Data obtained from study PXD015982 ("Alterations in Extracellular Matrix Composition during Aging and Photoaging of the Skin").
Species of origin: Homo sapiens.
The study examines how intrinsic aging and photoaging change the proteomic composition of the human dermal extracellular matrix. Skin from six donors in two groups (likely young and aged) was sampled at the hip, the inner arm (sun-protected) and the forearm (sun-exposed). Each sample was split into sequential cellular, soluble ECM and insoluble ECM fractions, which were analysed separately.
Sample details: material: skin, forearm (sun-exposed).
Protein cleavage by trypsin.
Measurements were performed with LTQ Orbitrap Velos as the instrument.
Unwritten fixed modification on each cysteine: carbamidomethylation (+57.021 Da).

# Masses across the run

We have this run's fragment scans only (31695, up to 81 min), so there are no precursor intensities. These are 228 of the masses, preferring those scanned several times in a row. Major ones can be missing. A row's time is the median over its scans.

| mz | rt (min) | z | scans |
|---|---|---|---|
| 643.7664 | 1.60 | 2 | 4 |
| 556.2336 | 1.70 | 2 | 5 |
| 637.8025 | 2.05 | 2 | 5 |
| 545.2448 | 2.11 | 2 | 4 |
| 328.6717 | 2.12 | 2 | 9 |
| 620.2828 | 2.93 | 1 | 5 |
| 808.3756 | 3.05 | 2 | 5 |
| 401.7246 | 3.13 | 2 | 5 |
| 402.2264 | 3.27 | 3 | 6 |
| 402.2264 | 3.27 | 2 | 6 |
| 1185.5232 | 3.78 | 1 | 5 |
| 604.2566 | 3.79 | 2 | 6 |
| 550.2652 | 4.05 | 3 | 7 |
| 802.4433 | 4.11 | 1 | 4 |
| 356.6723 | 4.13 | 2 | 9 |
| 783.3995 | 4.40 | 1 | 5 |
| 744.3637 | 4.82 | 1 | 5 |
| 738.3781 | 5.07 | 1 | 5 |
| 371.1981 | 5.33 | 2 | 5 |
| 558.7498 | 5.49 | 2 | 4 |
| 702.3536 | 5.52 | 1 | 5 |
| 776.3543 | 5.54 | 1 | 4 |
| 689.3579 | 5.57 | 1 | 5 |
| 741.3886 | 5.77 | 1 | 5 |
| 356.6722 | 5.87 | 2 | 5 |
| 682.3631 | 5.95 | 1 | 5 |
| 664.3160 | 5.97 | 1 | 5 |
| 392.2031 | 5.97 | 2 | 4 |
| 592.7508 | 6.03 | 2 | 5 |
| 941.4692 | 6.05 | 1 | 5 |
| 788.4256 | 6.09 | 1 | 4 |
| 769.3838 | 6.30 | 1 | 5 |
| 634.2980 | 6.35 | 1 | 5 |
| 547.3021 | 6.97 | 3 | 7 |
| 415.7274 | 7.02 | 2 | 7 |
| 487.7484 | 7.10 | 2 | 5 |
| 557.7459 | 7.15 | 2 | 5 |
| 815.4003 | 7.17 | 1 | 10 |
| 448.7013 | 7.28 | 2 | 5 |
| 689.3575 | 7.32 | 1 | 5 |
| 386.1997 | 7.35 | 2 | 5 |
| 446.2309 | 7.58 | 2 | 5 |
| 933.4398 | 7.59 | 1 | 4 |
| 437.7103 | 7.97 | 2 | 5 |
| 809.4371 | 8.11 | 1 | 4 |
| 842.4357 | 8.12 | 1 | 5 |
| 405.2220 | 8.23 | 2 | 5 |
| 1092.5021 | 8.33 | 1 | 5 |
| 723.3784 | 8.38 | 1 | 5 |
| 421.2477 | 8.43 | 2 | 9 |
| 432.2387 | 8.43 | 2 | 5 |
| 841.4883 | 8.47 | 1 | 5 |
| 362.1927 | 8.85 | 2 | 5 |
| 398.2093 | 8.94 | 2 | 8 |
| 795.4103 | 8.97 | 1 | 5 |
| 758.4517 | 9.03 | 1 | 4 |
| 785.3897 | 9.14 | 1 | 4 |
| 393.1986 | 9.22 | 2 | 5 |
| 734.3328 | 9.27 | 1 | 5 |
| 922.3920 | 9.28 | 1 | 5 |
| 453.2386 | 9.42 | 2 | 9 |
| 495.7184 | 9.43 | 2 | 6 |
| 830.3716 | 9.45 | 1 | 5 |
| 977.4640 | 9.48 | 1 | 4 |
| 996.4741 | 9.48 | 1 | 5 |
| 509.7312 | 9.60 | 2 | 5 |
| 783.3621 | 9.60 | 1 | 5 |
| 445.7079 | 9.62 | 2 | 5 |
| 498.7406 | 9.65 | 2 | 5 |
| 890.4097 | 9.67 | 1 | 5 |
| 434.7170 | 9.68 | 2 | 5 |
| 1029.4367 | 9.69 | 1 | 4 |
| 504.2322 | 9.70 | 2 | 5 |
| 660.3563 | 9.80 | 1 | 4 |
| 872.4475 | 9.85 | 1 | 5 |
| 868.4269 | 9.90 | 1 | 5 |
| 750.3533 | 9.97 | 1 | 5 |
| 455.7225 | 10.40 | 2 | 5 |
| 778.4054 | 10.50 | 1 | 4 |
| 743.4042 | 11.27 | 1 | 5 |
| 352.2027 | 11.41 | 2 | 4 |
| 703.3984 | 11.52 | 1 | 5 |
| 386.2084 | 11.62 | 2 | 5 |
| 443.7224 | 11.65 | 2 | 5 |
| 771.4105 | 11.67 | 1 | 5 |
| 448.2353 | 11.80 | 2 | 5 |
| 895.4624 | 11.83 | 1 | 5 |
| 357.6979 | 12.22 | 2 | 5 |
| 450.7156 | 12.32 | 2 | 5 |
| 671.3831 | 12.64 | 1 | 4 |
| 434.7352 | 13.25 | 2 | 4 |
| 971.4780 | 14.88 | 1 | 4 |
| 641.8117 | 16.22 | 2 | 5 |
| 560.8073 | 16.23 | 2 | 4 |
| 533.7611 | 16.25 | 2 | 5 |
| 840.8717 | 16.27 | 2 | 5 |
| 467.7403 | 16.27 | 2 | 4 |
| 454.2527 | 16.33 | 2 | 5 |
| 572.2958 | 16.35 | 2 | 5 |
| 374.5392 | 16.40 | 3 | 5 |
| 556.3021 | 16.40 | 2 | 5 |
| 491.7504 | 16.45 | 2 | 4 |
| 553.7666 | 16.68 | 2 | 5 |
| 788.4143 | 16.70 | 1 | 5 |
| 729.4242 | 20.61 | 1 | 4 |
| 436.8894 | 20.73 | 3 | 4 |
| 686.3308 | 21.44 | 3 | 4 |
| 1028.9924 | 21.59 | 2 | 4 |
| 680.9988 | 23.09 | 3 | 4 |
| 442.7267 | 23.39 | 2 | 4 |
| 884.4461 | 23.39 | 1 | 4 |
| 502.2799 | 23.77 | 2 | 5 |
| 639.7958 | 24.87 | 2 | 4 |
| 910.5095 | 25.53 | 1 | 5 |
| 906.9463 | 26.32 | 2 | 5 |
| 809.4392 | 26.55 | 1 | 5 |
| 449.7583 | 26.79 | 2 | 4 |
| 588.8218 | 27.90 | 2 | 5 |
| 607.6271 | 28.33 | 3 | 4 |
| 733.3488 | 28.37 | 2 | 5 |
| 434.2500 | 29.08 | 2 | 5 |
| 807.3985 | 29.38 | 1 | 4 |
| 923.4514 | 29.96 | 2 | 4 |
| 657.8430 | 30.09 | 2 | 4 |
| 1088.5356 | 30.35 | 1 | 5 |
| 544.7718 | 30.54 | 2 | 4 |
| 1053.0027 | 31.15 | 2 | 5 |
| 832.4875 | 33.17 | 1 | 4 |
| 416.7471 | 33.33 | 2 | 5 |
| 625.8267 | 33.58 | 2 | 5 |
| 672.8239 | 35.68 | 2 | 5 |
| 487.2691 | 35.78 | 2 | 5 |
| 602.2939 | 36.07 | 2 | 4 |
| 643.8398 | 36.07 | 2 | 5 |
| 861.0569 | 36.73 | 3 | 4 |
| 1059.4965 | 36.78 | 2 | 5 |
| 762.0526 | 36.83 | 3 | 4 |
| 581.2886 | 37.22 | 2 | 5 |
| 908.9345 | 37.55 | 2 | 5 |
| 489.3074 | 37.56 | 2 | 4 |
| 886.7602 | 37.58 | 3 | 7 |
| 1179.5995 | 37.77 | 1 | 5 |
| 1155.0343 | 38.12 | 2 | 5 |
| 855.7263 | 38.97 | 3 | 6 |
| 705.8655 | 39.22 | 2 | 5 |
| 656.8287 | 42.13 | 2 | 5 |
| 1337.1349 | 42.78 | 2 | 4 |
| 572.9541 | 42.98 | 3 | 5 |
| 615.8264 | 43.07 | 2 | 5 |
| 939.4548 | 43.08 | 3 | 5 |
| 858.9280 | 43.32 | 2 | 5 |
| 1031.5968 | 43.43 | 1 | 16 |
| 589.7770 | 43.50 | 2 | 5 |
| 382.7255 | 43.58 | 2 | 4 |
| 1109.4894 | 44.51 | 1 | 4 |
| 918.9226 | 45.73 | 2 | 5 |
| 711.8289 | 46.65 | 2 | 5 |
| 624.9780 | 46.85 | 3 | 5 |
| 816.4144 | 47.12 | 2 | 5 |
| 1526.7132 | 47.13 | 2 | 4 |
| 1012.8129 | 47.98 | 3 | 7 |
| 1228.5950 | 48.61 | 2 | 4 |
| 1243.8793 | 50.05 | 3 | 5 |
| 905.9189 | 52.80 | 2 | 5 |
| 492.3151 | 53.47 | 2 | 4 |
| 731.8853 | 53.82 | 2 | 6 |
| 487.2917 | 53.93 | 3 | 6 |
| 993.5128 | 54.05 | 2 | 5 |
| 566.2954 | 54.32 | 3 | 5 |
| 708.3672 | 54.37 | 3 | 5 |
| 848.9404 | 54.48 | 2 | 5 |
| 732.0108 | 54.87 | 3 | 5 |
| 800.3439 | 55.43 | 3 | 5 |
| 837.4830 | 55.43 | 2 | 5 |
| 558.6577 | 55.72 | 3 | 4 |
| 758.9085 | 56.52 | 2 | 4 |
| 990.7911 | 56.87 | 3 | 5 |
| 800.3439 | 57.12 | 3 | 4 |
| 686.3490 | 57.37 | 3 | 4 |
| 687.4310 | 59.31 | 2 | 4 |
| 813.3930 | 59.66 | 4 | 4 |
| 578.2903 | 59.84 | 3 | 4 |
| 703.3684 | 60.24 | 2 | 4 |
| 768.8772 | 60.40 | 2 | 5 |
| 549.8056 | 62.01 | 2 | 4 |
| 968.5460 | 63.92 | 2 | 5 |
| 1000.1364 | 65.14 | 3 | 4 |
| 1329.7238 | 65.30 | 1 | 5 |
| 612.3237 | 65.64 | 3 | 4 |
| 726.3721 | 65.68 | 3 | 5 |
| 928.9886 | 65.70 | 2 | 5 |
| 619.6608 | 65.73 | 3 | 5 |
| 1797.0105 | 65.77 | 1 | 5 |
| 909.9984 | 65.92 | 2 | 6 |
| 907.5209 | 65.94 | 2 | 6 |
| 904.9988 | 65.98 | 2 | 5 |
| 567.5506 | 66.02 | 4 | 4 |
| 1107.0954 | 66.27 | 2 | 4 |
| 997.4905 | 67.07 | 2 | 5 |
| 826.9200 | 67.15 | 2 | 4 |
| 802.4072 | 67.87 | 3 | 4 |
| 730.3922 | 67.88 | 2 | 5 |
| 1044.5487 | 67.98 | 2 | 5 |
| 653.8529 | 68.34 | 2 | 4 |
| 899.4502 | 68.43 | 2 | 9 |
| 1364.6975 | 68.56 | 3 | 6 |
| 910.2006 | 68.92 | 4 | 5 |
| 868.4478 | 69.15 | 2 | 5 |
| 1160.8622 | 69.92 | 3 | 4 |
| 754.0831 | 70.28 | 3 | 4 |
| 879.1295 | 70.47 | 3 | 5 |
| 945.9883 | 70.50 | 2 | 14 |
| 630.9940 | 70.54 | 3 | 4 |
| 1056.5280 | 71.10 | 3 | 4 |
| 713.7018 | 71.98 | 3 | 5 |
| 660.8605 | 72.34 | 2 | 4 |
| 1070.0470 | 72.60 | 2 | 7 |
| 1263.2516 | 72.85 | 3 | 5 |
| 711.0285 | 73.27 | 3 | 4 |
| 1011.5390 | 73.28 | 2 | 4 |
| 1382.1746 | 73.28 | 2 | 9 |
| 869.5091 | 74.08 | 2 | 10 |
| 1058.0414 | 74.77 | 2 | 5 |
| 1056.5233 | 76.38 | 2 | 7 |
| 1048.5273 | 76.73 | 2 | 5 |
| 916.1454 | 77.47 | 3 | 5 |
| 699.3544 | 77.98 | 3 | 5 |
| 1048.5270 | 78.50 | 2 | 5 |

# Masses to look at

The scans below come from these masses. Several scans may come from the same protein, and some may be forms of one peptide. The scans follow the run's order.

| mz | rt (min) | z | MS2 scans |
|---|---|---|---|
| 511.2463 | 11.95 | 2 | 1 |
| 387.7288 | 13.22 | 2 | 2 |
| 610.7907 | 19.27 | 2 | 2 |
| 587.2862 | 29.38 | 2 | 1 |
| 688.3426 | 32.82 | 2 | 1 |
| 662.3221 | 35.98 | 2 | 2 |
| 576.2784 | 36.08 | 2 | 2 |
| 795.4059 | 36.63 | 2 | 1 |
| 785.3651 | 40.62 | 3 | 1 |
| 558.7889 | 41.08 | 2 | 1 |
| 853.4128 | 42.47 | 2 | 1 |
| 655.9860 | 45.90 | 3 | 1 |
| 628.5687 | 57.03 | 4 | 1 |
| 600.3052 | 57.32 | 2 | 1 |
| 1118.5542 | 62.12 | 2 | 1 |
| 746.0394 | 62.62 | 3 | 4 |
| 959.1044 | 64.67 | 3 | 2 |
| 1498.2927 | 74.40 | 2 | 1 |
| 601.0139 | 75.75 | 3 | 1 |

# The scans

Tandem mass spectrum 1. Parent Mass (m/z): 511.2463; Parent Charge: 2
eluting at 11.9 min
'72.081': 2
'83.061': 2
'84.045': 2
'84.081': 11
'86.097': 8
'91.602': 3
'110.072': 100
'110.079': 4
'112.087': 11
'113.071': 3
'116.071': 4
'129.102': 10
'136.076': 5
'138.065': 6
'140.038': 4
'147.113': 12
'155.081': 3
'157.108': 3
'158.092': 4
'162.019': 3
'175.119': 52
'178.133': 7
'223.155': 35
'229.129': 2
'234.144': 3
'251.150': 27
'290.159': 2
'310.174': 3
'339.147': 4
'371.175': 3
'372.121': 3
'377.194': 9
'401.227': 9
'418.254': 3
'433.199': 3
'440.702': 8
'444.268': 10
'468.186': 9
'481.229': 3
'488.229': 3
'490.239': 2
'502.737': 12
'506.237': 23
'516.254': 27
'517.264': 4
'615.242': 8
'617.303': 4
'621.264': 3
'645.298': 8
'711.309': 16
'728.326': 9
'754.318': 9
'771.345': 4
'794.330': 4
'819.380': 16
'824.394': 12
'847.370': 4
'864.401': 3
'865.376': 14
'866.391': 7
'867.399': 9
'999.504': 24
Candidate: no peptide assigned

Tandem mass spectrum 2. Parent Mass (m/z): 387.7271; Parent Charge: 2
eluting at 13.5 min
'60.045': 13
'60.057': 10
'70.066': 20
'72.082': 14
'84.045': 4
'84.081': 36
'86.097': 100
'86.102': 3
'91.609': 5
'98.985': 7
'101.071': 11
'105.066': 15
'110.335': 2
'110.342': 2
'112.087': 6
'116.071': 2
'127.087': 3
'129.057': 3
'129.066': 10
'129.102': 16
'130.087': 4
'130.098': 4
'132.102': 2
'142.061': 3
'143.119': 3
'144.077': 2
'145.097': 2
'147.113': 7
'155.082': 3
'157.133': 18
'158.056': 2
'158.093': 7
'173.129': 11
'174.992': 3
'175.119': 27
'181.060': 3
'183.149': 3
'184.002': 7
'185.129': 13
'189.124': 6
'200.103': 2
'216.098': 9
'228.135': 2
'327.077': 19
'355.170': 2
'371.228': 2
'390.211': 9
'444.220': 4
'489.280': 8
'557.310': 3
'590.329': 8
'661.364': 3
Candidate: LATVQSR
Confidence: near certain
Source protein: Envoplakin (EVPL, Q92817)
Fragment assignments: 60.045 (immonium S); 72.082 (immonium V); 84.045 (immonium Q-NH3); 86.097 (immonium L/I); 101.071 (immonium Q); 112.087 (immonium R-NH3); 157.133 (a2); 158.093 (y1-NH3); 175.119 (y1); 185.129 (b2); 216.098 (internal QS); 228.135 (internal VQ); 390.211 (y3); 489.280 (y4); 590.329 (y5); 661.364 (y6)

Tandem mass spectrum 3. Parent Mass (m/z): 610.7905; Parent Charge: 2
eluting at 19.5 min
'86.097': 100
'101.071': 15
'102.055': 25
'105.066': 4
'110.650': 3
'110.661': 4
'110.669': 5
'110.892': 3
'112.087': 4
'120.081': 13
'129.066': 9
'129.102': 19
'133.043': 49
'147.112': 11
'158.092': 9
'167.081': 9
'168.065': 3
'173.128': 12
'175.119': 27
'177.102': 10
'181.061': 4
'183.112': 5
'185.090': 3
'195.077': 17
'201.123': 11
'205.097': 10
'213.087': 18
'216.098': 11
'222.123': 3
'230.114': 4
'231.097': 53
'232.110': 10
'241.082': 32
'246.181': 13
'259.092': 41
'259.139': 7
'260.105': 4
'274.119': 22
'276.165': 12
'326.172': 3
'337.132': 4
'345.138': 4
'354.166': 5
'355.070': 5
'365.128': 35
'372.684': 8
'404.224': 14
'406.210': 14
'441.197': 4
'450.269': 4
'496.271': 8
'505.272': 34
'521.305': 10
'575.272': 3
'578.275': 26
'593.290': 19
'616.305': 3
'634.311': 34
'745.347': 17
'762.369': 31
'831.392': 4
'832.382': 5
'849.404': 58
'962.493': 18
Candidate: EELSQETQTR
Confidence: near certain
Source protein: Envoplakin (EVPL, Q92817)
Fragment assignments: 86.097 (immonium L/I); 101.071 (immonium Q); 102.055 (a1); 112.087 (immonium R-NH3); 158.092 (y1-NH3); 173.128 (internal LS-CO); 175.119 (y1); 183.112 (internal LS-H2O); 201.123 (internal LS); 216.098 (internal SQ); 230.114 (internal TQ); 231.097 (a2); 241.082 (b2-H2O); 259.092 (b2); 259.139 (y2-NH3); 276.165 (y2); 345.138 (internal SQE); 354.166 (b3-H2O); 372.684 (y6-H2O++); 404.224 (y3); 441.197 (b4-H2O); 505.272 (y4); 616.305 (y5-H2O); 634.311 (y5); 745.347 (y6-NH3); 762.369 (y6); 831.392 (y7-H2O); 832.382 (y7-NH3); 849.404 (y7); 962.493 (y8)

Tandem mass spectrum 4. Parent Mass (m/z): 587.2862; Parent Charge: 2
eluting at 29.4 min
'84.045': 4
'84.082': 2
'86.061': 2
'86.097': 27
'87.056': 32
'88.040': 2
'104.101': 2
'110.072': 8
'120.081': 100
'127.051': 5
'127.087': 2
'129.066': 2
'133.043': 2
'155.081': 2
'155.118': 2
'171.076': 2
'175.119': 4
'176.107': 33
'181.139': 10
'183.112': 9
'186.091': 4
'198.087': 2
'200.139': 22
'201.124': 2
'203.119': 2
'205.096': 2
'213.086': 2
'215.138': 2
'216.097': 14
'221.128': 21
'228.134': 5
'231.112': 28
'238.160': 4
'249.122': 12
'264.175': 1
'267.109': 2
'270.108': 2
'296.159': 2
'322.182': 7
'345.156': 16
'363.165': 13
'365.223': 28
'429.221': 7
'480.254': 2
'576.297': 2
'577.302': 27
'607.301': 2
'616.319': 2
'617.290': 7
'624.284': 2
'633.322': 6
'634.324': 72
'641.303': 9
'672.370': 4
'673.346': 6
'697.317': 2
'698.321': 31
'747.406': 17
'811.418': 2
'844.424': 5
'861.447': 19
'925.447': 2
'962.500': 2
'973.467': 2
Candidate: FTNIGPDTM[Oxidation]R[Label:13C(6)]
Confidence: near certain
Source protein: Fibronectin (FN1, P02751)
Fragment assignments: 86.097 (immonium L/I); 87.056 (immonium N); 88.040 (immonium D); 120.081 (immonium F); 127.087 (internal GP-CO); 155.081 (internal GP); 181.139 (y1); 198.087 (internal TN-H2O); 200.139 (internal NI-CO); 213.086 (internal PD); 216.097 (internal TN); 221.128 (a2); 228.134 (internal NI); 231.112 (b2-H2O); 249.122 (b2); 264.175 (y2-CH4SO); 270.108 (internal GPD); 345.156 (b3-H2O); 363.165 (b3); 365.223 (y3-CH4SO); 429.221 (y3); 577.302 (y5-CH4SO); 634.324 (y6-CH4SO); 641.303 (y5); 698.321 (y6); 747.406 (y7-CH4SO); 861.447 (y8-CH4SO); 925.447 (y8); 962.500 (y9-CH4SO)

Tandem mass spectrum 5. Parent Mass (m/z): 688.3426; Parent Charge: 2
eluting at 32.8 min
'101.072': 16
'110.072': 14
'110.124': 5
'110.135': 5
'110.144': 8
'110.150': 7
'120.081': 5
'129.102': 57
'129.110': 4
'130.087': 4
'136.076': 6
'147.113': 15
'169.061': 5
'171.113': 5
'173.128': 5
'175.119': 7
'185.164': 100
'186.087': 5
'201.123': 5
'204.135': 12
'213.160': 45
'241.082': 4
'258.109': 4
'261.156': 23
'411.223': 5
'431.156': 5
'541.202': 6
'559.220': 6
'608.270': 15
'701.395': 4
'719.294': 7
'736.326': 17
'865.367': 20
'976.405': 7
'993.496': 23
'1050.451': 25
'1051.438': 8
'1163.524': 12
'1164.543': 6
Candidate: IVLGQEQD[Dehydrated]SYGGK
Confidence: likely
Other candidates: IVLGQEQDS[Dehydrated]YGGK - long shot
Source protein: Serum amyloid P-component (APCS, P02743)
Fragment assignments for the leading candidate: 101.072 (immonium Q); 129.102 (y1-H2O); 130.087 (y1-NH3); 136.076 (immonium Y); 147.113 (y1); 171.113 (internal LG); 185.164 (a2); 186.087 (internal GQ); 204.135 (y2); 213.160 (b2); 258.109 (internal QE); 261.156 (y3); 608.270 (y6); 719.294 (y7-NH3); 736.326 (y7); 865.367 (y8); 976.405 (y9-NH3); 1050.451 (y10); 1163.524 (y11)

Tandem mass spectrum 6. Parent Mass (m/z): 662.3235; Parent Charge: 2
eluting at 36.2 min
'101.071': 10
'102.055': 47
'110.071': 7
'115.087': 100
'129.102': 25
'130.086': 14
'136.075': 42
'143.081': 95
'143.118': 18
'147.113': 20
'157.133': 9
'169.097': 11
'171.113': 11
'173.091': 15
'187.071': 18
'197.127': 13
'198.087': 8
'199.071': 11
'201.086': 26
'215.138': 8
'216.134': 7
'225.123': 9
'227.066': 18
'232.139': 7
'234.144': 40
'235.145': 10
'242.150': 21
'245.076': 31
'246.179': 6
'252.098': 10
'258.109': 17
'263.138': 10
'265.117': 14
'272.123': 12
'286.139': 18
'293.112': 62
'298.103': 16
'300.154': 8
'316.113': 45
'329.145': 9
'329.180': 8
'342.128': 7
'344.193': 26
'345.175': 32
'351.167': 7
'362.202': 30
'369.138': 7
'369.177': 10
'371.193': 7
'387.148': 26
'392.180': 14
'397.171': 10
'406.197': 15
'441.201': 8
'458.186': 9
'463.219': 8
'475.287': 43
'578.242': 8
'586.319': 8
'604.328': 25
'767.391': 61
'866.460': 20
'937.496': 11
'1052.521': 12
Candidate: AAEDAVYELQSK
Confidence: near certain
Source protein: Envoplakin (EVPL, Q92817)
Fragment assignments: 101.071 (immonium Q); 102.055 (immonium E); 115.087 (a2); 129.102 (y1-H2O); 130.086 (y1-NH3); 136.075 (immonium Y); 143.081 (b2); 143.118 (internal AV-CO); 147.113 (y1); 171.113 (internal AV); 173.091 (internal AE-CO); 187.071 (internal DA); 201.086 (internal AE); 216.134 (y2-H2O); 227.066 (internal ED-H2O); 234.144 (y2); 235.145 (internal VY-CO); 242.150 (internal LQ); 245.076 (internal ED); 263.138 (internal VY); 265.117 (internal YE-CO); 272.123 (b3); 286.139 (internal DAV); 293.112 (internal YE); 298.103 (internal AED-H2O); 316.113 (internal AED); 329.180 (internal LQS); 344.193 (y3-H2O); 345.175 (y3-NH3); 362.202 (y3); 369.138 (b4-H2O); 371.193 (internal ELQ); 387.148 (b4); 392.180 (internal VYE); 406.197 (internal YEL); 458.186 (b5); 463.219 (internal AVYE); 475.287 (y4); 586.319 (y5-H2O); 604.328 (y5); 767.391 (y6); 866.460 (y7); 937.496 (y8); 1052.521 (y9)

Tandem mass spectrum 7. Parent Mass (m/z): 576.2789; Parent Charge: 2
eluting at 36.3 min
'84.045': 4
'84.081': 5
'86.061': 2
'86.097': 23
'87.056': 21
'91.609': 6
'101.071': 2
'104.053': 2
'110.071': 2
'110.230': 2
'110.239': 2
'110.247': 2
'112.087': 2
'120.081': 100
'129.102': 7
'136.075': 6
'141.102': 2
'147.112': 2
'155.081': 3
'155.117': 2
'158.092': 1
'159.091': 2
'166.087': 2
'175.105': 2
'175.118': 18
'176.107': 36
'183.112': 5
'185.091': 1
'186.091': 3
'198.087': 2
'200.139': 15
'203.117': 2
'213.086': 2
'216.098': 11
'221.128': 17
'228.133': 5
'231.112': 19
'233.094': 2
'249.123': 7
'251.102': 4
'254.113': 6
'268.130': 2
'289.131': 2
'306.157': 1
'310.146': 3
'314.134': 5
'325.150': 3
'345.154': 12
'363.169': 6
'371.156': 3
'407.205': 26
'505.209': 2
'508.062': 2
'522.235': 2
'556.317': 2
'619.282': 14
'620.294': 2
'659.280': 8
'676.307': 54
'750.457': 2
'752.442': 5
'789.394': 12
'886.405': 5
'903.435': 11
Compared with scan 4, the neutral mass is about 22.01 Da lighter. The peaks in common include scan 4's b2 and b3. Moved by the same mass: that scan's y3 to 407.205, y5 to 619.282, y6 to 676.307, y8 to 903.435.
Candidate: FTNIGPDTMR
Confidence: near certain
Source protein: Fibronectin (FN1, P02751)
Fragment assignments: 86.097 (immonium L/I); 87.056 (immonium N); 104.053 (immonium M); 112.087 (immonium R-NH3); 120.081 (immonium F); 155.081 (internal GP); 158.092 (y1-NH3); 175.118 (y1); 185.091 (internal PD-CO); 198.087 (internal TN-H2O); 200.139 (internal NI-CO); 213.086 (internal PD); 216.098 (internal TN); 221.128 (a2); 228.133 (internal NI); 231.112 (b2-H2O); 233.094 (internal TM); 249.123 (b2); 289.131 (y2-NH3); 306.157 (y2); 310.146 (y5++); 314.134 (internal PDT); 345.154 (b3-H2O); 363.169 (b3); 371.156 (internal GPDT); 407.205 (y3); 505.209 (y4-NH3); 522.235 (y4); 619.282 (y5); 659.280 (y6-NH3); 676.307 (y6); 789.394 (y7); 886.405 (y8-NH3); 903.435 (y8)

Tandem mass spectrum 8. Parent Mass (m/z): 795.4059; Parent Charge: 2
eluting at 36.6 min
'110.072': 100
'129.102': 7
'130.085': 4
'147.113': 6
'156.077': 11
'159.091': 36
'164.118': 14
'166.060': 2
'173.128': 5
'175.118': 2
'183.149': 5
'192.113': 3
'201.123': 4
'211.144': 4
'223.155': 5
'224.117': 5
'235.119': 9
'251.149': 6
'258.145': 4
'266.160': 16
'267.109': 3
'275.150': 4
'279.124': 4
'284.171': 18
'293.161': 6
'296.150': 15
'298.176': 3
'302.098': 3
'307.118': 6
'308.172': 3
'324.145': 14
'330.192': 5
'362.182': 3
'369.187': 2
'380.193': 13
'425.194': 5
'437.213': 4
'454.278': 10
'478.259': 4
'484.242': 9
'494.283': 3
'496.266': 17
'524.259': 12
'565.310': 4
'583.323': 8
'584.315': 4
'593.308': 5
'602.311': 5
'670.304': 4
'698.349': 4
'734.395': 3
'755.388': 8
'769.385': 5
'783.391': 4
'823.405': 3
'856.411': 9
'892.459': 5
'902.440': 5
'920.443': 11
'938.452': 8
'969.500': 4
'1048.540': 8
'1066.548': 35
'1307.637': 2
Candidate: VTWHPLSADEGLHK
Confidence: near certain
Source protein: Collagen alpha-1(XIV) chain (COL14A1, Q05707)
Fragment assignments: 110.072 (immonium H); 129.102 (y1-H2O); 130.085 (y1-NH3); 147.113 (y1); 159.091 (immonium W); 173.128 (a2); 183.149 (internal PL-CO); 201.123 (b2); 211.144 (internal PL); 223.155 (internal LH-CO); 235.119 (internal HP); 251.149 (internal LH); 266.160 (y2-H2O); 284.171 (y2); 296.150 (internal WH-CO); 298.176 (internal PLS); 302.098 (internal DEG); 308.172 (internal GLH); 324.145 (internal WH); 369.187 (b3-H2O); 425.194 (internal TWH); 437.213 (internal EGLH); 454.278 (y4); 484.242 (internal PLSAD); 496.266 (a4); 524.259 (b4); 565.310 (y5-H2O); 583.323 (y5); 593.308 (y11-H2O++); 602.311 (y11++); 698.349 (y6); 734.395 (b6); 769.385 (y7); 856.411 (y8); 892.459 (b8); 969.500 (y9); 1048.540 (y10-H2O); 1066.548 (y10)

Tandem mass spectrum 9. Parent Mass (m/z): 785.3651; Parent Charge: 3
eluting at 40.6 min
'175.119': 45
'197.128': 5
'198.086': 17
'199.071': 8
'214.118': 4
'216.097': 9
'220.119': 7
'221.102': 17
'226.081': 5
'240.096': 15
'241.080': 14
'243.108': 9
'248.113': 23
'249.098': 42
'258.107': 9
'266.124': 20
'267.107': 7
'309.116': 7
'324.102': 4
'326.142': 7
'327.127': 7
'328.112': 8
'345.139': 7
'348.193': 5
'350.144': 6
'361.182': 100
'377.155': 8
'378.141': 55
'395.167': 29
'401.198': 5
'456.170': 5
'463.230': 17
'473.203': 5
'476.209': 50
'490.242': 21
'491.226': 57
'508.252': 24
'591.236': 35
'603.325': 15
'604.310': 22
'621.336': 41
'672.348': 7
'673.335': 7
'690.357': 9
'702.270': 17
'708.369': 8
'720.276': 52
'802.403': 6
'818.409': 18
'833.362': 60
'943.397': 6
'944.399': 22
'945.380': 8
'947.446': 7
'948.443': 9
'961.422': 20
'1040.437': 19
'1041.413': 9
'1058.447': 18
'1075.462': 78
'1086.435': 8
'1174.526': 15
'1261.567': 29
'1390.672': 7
Candidate: QHELLSQEQSVNQLEDDGER
Confidence: near certain
Source protein: Envoplakin (EVPL, Q92817)
Fragment assignments: 175.119 (y1); 198.086 (b3++); 214.118 (internal VN); 216.097 (internal SQ); 240.096 (internal QE-H2O); 243.108 (internal NQ); 248.113 (b2-H2O); 249.098 (b2-NH3); 258.107 (internal QE); 266.124 (b2); 267.107 (internal HE); 327.127 (internal SQE-H2O); 345.139 (internal SQE); 361.182 (y3); 377.155 (b3-H2O); 378.141 (b3-NH3); 395.167 (b3); 476.209 (y4); 490.242 (b4-H2O); 491.226 (b4-NH3); 508.252 (b4); 591.236 (y5); 603.325 (b5-H2O); 604.310 (b5-NH3); 621.336 (b5); 690.357 (b6-H2O); 702.270 (y6-H2O); 708.369 (b6); 720.276 (y6); 818.409 (b7-H2O); 833.362 (y7); 943.397 (y8-H2O); 944.399 (y8-NH3); 947.446 (b8-H2O); 948.443 (b8-NH3); 961.422 (y8); 1058.447 (y9-NH3); 1075.462 (y9); 1174.526 (y10); 1261.567 (y11)

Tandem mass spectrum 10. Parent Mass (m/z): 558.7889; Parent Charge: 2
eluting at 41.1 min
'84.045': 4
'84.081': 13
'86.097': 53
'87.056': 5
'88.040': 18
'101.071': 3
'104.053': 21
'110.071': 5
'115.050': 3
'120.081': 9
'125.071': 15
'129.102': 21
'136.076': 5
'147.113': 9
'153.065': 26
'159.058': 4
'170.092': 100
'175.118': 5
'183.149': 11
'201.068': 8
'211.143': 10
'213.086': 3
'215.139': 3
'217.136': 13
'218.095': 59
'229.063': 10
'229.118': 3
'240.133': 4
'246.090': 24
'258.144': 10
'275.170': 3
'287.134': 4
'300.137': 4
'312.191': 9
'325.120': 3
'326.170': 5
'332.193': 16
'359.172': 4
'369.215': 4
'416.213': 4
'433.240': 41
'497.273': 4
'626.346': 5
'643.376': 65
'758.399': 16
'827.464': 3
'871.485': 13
Candidate: NMLDPITGQK
Confidence: near certain
Source protein: Envoplakin (EVPL, Q92817)
Fragment assignments: 84.045 (immonium Q-NH3); 84.081 (immonium K-NH3); 86.097 (immonium L/I); 87.056 (a1); 88.040 (immonium D); 101.071 (immonium Q); 104.053 (immonium M); 129.102 (y1-H2O); 147.113 (y1); 183.149 (internal PI-CO); 211.143 (internal PI); 213.086 (internal DP); 215.139 (internal IT); 218.095 (a2); 229.063 (b2-NH3); 229.118 (internal LD); 246.090 (b2); 258.144 (y2-NH3); 275.170 (y2); 287.134 (internal TGQ); 312.191 (internal PIT); 326.170 (internal LDP); 332.193 (y3); 359.172 (b3); 369.215 (internal PITG); 416.213 (y4-NH3); 433.240 (y4); 497.273 (internal PITGQ); 626.346 (y6-NH3); 643.376 (y6); 758.399 (y7); 871.485 (y8)

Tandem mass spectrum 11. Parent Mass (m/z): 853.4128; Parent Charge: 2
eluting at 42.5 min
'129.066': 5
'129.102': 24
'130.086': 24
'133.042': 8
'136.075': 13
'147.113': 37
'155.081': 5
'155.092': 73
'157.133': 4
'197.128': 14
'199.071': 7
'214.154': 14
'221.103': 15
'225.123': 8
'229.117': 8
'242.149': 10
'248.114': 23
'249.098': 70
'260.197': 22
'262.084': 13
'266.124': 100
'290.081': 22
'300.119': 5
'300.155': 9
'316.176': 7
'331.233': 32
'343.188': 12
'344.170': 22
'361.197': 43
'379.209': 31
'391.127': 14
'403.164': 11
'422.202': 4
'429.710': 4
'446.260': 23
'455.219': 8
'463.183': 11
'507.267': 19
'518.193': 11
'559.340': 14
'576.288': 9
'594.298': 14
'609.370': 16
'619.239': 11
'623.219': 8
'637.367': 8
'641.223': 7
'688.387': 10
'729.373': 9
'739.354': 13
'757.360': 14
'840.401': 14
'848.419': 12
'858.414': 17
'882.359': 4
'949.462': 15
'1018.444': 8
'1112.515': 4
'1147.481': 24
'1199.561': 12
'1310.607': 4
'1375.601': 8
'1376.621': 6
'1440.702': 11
Candidate: HQIQSYTCEIDALK
Confidence: near certain
Source protein: Desmin (DES, P17661)
Fragment assignments: 129.102 (y1-H2O); 130.086 (y1-NH3); 133.042 (immonium C(cam)); 136.075 (immonium Y); 147.113 (y1); 214.154 (internal QI-CO); 229.117 (internal ID); 242.149 (internal QI); 248.114 (b2-H2O); 249.098 (b2-NH3); 260.197 (y2); 262.084 (internal TC); 266.124 (b2); 290.081 (internal CE); 300.155 (internal IDA); 331.233 (y3); 361.197 (b3-H2O); 379.209 (b3); 391.127 (internal TCE); 403.164 (internal CEI); 429.710 (b7++); 446.260 (y4); 507.267 (b4); 518.193 (internal CEID); 559.340 (y5); 576.288 (b5-H2O); 594.298 (b5); 688.387 (y6); 739.354 (b6-H2O); 757.360 (b6); 840.401 (b7-H2O); 848.419 (y7); 858.414 (b7); 949.462 (y8); 1018.444 (b8); 1147.481 (b9); 1199.561 (y10); 1375.601 (b11); 1440.702 (y12)

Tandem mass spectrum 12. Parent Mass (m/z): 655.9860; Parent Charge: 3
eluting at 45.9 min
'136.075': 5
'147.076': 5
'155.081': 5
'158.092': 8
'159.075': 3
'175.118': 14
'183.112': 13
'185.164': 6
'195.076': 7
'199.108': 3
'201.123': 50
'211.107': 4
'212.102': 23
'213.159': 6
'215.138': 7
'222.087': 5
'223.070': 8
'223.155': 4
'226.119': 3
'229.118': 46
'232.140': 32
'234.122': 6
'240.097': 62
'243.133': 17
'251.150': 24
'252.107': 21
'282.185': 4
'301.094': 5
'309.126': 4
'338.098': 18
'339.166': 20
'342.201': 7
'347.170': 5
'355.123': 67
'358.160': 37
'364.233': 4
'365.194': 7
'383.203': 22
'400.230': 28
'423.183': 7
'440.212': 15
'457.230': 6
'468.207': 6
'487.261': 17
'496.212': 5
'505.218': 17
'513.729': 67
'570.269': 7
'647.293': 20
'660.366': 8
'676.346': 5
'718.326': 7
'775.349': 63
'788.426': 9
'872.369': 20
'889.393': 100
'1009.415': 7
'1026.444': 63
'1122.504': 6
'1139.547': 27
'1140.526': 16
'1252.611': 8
Candidate: EQDLEVILHNGACSPGAR
Confidence: near certain
Source protein: von Willebrand factor (VWF, P04275)
Fragment assignments: 155.081 (internal PG); 158.092 (y1-NH3); 175.118 (y1); 185.164 (internal VI-CO); 201.123 (internal DL-CO); 213.159 (internal VI); 215.138 (internal LE-CO); 223.155 (internal LH-CO); 226.119 (internal PGA); 229.118 (internal DL); 240.097 (b2-H2O); 243.133 (internal LE); 251.150 (internal LH); 252.107 (internal HN); 342.201 (internal LEV); 355.123 (b3-H2O); 358.160 (internal DLE); 364.233 (internal ILH); 365.194 (internal LHN); 383.203 (y4-NH3); 400.230 (y4); 457.230 (internal DLEV); 468.207 (b4-H2O); 487.261 (y5); 505.218 (y10-NH3++); 513.729 (y10++); 570.269 (y11++); 647.293 (y6); 676.346 (y13++); 718.326 (y7); 775.349 (y8); 872.369 (y9-NH3); 889.393 (y9); 1009.415 (y10-NH3); 1026.444 (y10); 1122.504 (y11-NH3); 1139.547 (y11); 1252.611 (y12)

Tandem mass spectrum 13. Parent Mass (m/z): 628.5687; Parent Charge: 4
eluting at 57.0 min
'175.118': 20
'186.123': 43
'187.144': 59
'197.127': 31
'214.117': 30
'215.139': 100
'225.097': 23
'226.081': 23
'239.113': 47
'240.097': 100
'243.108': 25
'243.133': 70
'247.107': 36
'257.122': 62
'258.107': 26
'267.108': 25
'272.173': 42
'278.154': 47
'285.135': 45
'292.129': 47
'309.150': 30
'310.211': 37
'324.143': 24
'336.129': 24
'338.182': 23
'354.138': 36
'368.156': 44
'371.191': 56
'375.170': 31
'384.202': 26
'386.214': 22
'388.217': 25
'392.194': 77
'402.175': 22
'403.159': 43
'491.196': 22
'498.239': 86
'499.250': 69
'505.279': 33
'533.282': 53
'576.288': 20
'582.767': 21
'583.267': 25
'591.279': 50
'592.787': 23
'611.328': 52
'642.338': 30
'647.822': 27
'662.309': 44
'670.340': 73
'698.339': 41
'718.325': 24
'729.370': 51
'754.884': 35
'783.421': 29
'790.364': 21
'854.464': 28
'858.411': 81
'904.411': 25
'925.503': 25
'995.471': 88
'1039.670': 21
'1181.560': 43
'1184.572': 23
Candidate: IEQQYQNVLTLWHESHINMK
Confidence: near certain
Source protein: Isoform 3 of Dystonin (DST, Q03001-3) (or a close relative)
Fragment assignments: 186.123 (internal NV-CO); 214.117 (internal NV); 215.139 (a2); 225.097 (internal SH); 239.113 (internal HE-CO); 240.097 (internal EQ-H2O); 243.108 (internal QN); 243.133 (b2); 257.122 (internal QQ); 258.107 (internal EQ); 267.108 (internal HE); 278.154 (y2); 292.129 (internal QY); 324.143 (internal WH); 336.129 (internal HES-H2O); 338.182 (internal SHI); 354.138 (internal HES); 371.191 (b3); 375.170 (y3-NH3); 392.194 (y3); 491.196 (internal HESH); 498.239 (y8++); 499.250 (b4); 505.279 (y4); 582.767 (y9-NH3++); 583.267 (y9-NH3++ iso1); 591.279 (y9++); 642.338 (y5); 647.822 (y10++); 662.309 (b5); 698.339 (y11++); 729.370 (y6); 754.884 (y12++); 790.364 (b6); 858.411 (y7); 904.411 (b7); 995.471 (y8); 1181.560 (y9)
Probable co-eluting peptide: FHVNLLCGEEQGSDAALHFNPR/4 at m/z 628.55, with 175.118 (y1); 272.173 (y2); 285.135 (b2); 384.202 (b3); 386.214 (y3); 533.282 (y4); 611.328 (b5); 670.340 (y5); 783.421 (y6); 854.464 (y7); 925.503 (y8); 1184.572 (y11)

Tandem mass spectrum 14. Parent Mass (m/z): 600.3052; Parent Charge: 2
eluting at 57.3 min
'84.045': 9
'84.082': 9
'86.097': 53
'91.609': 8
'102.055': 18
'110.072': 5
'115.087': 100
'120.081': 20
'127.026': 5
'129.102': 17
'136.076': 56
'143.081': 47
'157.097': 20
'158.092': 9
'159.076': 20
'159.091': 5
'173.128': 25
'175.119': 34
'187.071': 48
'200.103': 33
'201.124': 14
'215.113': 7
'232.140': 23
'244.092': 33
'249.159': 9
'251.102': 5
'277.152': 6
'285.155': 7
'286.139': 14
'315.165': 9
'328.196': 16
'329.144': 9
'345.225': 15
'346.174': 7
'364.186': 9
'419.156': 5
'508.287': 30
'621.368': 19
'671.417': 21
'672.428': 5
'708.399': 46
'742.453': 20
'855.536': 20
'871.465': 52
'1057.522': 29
Candidate: [Carbamyl]-VGEYSLYIGR
Confidence: very likely
Source protein: Serum amyloid P-component (APCS, P02743)
Fragment assignments: 84.045 (immonium E-H2O); 86.097 (immonium L/I); 102.055 (immonium E); 115.087 (a1); 136.076 (immonium Y); 143.081 (b1); 158.092 (y1-NH3); 159.076 (internal GE-CO); 173.128 (internal SL-CO); 175.119 (y1); 187.071 (internal GE); 200.103 (b2); 201.124 (internal SL); 215.113 (y2-NH3); 232.140 (y2); 249.159 (internal LY-CO); 251.102 (internal YS); 277.152 (internal LY); 328.196 (y3-NH3); 329.144 (b3); 345.225 (y3); 346.174 (internal YSL-H2O); 364.186 (internal YSL); 508.287 (y4); 621.368 (y5); 708.399 (y6); 871.465 (y7); 1057.522 (y9)

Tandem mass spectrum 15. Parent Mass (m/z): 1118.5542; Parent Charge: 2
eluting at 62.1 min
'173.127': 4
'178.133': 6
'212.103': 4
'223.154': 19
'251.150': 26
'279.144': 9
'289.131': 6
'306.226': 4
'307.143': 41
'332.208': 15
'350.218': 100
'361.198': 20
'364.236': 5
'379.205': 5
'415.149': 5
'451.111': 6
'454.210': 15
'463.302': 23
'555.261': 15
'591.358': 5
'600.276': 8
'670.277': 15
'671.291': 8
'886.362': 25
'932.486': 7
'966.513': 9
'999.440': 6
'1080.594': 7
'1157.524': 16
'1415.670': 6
Candidate: VIHLQFNNIASITDDTFCK
Confidence: near certain
Source protein: Mimecan (OGN, P20774)
Fragment assignments: 223.154 (internal IH-CO); 251.150 (internal IH); 289.131 (y2-H2O); 307.143 (y2); 332.208 (b3-H2O); 350.218 (b3); 364.236 (internal IHL); 379.205 (internal HLQ); 454.210 (y3); 463.302 (b4); 555.261 (y4); 591.358 (b5); 670.277 (y5); 886.362 (y7); 966.513 (b8); 999.440 (y8); 1157.524 (y10)

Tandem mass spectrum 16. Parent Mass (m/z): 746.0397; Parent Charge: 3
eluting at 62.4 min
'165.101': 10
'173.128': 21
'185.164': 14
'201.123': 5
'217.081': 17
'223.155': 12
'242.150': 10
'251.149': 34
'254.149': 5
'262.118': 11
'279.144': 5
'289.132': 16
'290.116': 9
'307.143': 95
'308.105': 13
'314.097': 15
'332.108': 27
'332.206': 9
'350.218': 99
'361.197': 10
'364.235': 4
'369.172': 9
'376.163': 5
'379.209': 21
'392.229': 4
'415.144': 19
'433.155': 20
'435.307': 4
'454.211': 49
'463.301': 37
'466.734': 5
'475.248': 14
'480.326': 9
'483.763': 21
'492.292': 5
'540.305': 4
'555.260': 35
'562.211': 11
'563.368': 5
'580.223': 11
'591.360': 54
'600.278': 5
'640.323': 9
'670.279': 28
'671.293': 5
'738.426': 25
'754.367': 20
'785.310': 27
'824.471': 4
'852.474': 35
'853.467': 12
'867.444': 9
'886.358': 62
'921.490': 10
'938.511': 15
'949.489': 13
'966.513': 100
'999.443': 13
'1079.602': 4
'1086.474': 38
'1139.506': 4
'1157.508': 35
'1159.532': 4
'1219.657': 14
Same neutral mass as scan 15, in a different charge state and at about the same time. The peaks in common include that scan's b8, y2, y3, y4, y5, y7, y8 and y10.
Candidate: VIHLQFNNIASITDDTFCK
Confidence: near certain
Source protein: Mimecan (OGN, P20774)
Fragment assignments: 173.128 (internal SI-CO); 185.164 (a2); 201.123 (internal SI); 217.081 (internal TD); 223.155 (internal IH-CO); 242.150 (internal LQ); 251.149 (internal IH); 262.118 (internal FN); 289.132 (y2-H2O); 290.116 (y2-NH3); 307.143 (y2); 308.105 (internal FC); 314.097 (internal TDD-H2O); 332.108 (internal TDD); 332.206 (b3-H2O); 350.218 (b3); 364.235 (internal IHL); 376.163 (internal FNN); 379.209 (internal HLQ); 433.155 (internal TDDT); 435.307 (a4); 454.211 (y3); 463.301 (b4); 475.248 (b8-NH3++); 483.763 (b8++); 492.292 (internal IHLQ); 540.305 (b9++); 555.260 (y4); 563.368 (a5); 591.360 (b5); 670.279 (y5); 738.426 (b6); 785.310 (y6); 824.471 (a7); 852.474 (b7); 886.358 (y7); 949.489 (b8-NH3); 966.513 (b8); 999.443 (y8); 1079.602 (b9); 1086.474 (y9); 1139.506 (y10-H2O); 1157.508 (y10); 1219.657 (b11-H2O)

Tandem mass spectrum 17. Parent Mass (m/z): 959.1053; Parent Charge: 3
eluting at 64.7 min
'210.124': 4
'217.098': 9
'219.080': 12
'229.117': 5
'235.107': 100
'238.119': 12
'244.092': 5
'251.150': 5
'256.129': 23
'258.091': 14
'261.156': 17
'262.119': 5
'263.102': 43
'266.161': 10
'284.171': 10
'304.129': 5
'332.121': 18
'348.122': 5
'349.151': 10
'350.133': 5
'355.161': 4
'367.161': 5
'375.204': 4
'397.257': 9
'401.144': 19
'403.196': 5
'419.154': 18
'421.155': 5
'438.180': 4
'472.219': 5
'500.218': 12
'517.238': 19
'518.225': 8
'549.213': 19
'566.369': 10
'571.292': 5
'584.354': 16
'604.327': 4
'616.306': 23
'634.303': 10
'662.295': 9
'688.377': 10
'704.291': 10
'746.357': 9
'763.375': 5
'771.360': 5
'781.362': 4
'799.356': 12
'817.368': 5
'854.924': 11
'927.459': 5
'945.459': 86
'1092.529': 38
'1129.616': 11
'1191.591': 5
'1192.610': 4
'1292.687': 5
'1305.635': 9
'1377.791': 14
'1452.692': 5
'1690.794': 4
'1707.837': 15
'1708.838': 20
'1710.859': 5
Candidate: DFSSVEGVSMEPGTFNVFPCYQLHK
Confidence: very likely
Source protein: Collagen alpha-1(XIV) chain (COL14A1, Q05707)
Fragment assignments: 219.080 (internal SM); 229.117 (internal VE); 235.107 (a2); 238.119 (internal PGT-H2O); 251.150 (internal LH); 256.129 (internal PGT); 258.091 (internal PC); 262.119 (internal FN); 263.102 (b2); 266.161 (y2-H2O); 284.171 (y2); 332.121 (b3-H2O); 348.122 (internal SME); 350.133 (b3); 397.257 (y3); 403.196 (internal PGTF); 419.154 (b4-H2O); 421.155 (internal PCY); 517.238 (internal PGTFN); 518.225 (b5-H2O); 549.213 (internal PCYQ); 616.306 (internal PGTFNV); 662.295 (internal PCYQL); 688.377 (y5); 704.291 (b7-H2O); 799.356 (internal PCYQLH); 945.459 (y7); 1092.529 (y8); 1191.591 (y9); 1305.635 (y10); 1452.692 (y11); 1690.794 (y14-NH3); 1707.837 (y14); 1708.838 (y14 iso1)
Probable co-eluting peptide: VGLNELYNGQILETIGGK/2 at m/z 959.52, with 261.156 (y3); 604.327 (y6); 1129.616 (y11); 1292.687 (y12)

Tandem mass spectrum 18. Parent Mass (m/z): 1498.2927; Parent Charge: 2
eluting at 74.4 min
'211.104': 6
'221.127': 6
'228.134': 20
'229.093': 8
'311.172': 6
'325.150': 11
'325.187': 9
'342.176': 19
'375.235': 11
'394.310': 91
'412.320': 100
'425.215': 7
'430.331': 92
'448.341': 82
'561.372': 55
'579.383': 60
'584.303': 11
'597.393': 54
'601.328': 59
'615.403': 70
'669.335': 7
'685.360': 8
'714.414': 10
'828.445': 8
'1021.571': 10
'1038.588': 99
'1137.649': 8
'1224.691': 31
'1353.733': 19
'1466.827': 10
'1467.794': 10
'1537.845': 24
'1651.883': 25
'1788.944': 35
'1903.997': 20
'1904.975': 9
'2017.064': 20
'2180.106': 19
Candidate: LNNLTFLYLDHNALESVPLNLPESLR
Confidence: near certain
Source protein: Mimecan (OGN, P20774)
Fragment assignments: 211.104 (b2-NH3); 228.134 (b2); 229.093 (internal NN); 325.150 (b3-NH3); 325.187 (internal PLN); 342.176 (b3); 375.235 (y3); 584.303 (y5-NH3); 601.328 (y5); 685.360 (b6-H2O); 714.414 (y6); 828.445 (y7); 1021.571 (y9-NH3); 1038.588 (y9); 1137.649 (y10); 1224.691 (y11); 1353.733 (y12); 1466.827 (y13); 1537.845 (y14); 1651.883 (y15); 1788.944 (y16); 1903.997 (y17); 2017.064 (y18); 2180.106 (y19)

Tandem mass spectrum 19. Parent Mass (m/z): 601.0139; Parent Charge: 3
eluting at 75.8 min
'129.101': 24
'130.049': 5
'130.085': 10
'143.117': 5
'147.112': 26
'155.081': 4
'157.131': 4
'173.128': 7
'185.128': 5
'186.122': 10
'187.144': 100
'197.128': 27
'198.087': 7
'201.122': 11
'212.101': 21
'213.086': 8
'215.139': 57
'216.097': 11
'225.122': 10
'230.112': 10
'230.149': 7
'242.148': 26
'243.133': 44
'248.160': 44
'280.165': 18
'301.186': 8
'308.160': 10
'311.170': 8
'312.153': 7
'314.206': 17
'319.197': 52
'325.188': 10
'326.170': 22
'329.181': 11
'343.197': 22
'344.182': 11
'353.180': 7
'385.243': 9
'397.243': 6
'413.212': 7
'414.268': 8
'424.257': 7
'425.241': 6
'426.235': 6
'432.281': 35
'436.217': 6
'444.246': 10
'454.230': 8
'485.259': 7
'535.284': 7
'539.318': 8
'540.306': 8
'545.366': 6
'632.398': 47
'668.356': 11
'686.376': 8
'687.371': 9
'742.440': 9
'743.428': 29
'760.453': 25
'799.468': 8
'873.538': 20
Candidate: TLQTLEIELQSLLATK
Confidence: near certain
Source protein: Keratin, type I cytoskeletal 27 (KRT27, Q7Z3Y8) (or a close relative)
Fragment assignments: 129.101 (y1-H2O); 130.085 (y1-NH3); 147.112 (y1); 173.128 (internal SL-CO); 185.128 (internal LA); 187.144 (a2); 197.128 (b2-H2O); 198.087 (internal QS-H2O); 201.122 (internal SL); 212.101 (internal QT-H2O); 215.139 (b2); 216.097 (internal QS); 225.122 (internal LE-H2O); 230.112 (internal QT); 230.149 (y2-H2O); 242.148 (internal LQ); 243.133 (internal LE); 248.160 (y2); 301.186 (y3-H2O); 311.170 (internal LQS-H2O); 314.206 (internal SLL); 319.197 (y3); 325.188 (b3-H2O); 326.170 (b3-NH3); 329.181 (internal LQS); 343.197 (b3); 344.182 (internal TLE); 385.243 (internal SLLA); 414.268 (y4-H2O); 426.235 (b4-H2O); 432.281 (y4); 444.246 (b4); 485.259 (internal LEIE); 539.318 (b5-H2O); 540.306 (b5-NH3); 545.366 (y5); 632.398 (y6); 668.356 (b6-H2O); 686.376 (b6); 742.440 (y7-H2O); 743.428 (y7-NH3); 760.453 (y7); 873.538 (y8)

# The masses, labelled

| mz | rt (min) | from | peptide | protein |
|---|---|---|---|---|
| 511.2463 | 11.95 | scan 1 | unknown | - |
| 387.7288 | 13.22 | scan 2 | LATVQSR | EVPL |
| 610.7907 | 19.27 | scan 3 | EELSQETQTR | EVPL |
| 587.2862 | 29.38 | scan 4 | FTNIGPDTM[Oxidation]R[Label:13C(6)] | FN1 |
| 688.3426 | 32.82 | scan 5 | IVLGQEQD[Dehydrated]SYGGK (site uncertain) | APCS |
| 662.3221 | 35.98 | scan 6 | AAEDAVYELQSK | EVPL |
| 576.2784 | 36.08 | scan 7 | FTNIGPDTMR | FN1 |
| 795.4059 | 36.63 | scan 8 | VTWHPLSADEGLHK | COL14A1 |
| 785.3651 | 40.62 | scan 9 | QHELLSQEQSVNQLEDDGER | EVPL |
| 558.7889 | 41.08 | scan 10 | NMLDPITGQK | EVPL |
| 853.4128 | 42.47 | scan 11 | HQIQSYTCEIDALK | DES |
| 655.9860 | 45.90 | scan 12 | EQDLEVILHNGACSPGAR | VWF |
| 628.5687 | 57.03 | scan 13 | IEQQYQNVLTLWHESHINMK | DST (or a close relative) |
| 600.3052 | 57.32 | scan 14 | [Carbamyl]-VGEYSLYIGR | APCS |
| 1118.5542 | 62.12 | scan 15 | VIHLQFNNIASITDDTFCK | OGN |
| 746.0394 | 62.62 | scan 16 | VIHLQFNNIASITDDTFCK | OGN |
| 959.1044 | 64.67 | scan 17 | DFSSVEGVSMEPGTFNVFPCYQLHK | COL14A1 |
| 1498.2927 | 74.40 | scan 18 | LNNLTFLYLDHNALESVPLNLPESLR | OGN |
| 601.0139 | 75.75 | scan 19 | TLQTLEIELQSLLATK | KRT27 (or a close relative) |

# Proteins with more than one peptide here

- Scans 2, 3, 6, 9 and 10: 5 peptides of Envoplakin (EVPL, Q92817). These scans cover residues 273-292, 492-498, 1346-1357, 1669-1678 and 1848-1857 of its 2033 residues.
- Scans 5 and 14: 2 peptides of Serum amyloid P-component (APCS, P02743). These scans cover residues 87-96 and 150-162 of its 223 residues.
- Scans 8 and 17: 2 peptides of Collagen alpha-1(XIV) chain (COL14A1, Q05707). These scans cover residues 642-655 and 1242-1266 of its 1796 residues.
- Scans 15, 16 and 18: 2 peptides of Mimecan (OGN, P20774). These scans cover residues 212-256 of its 298 residues.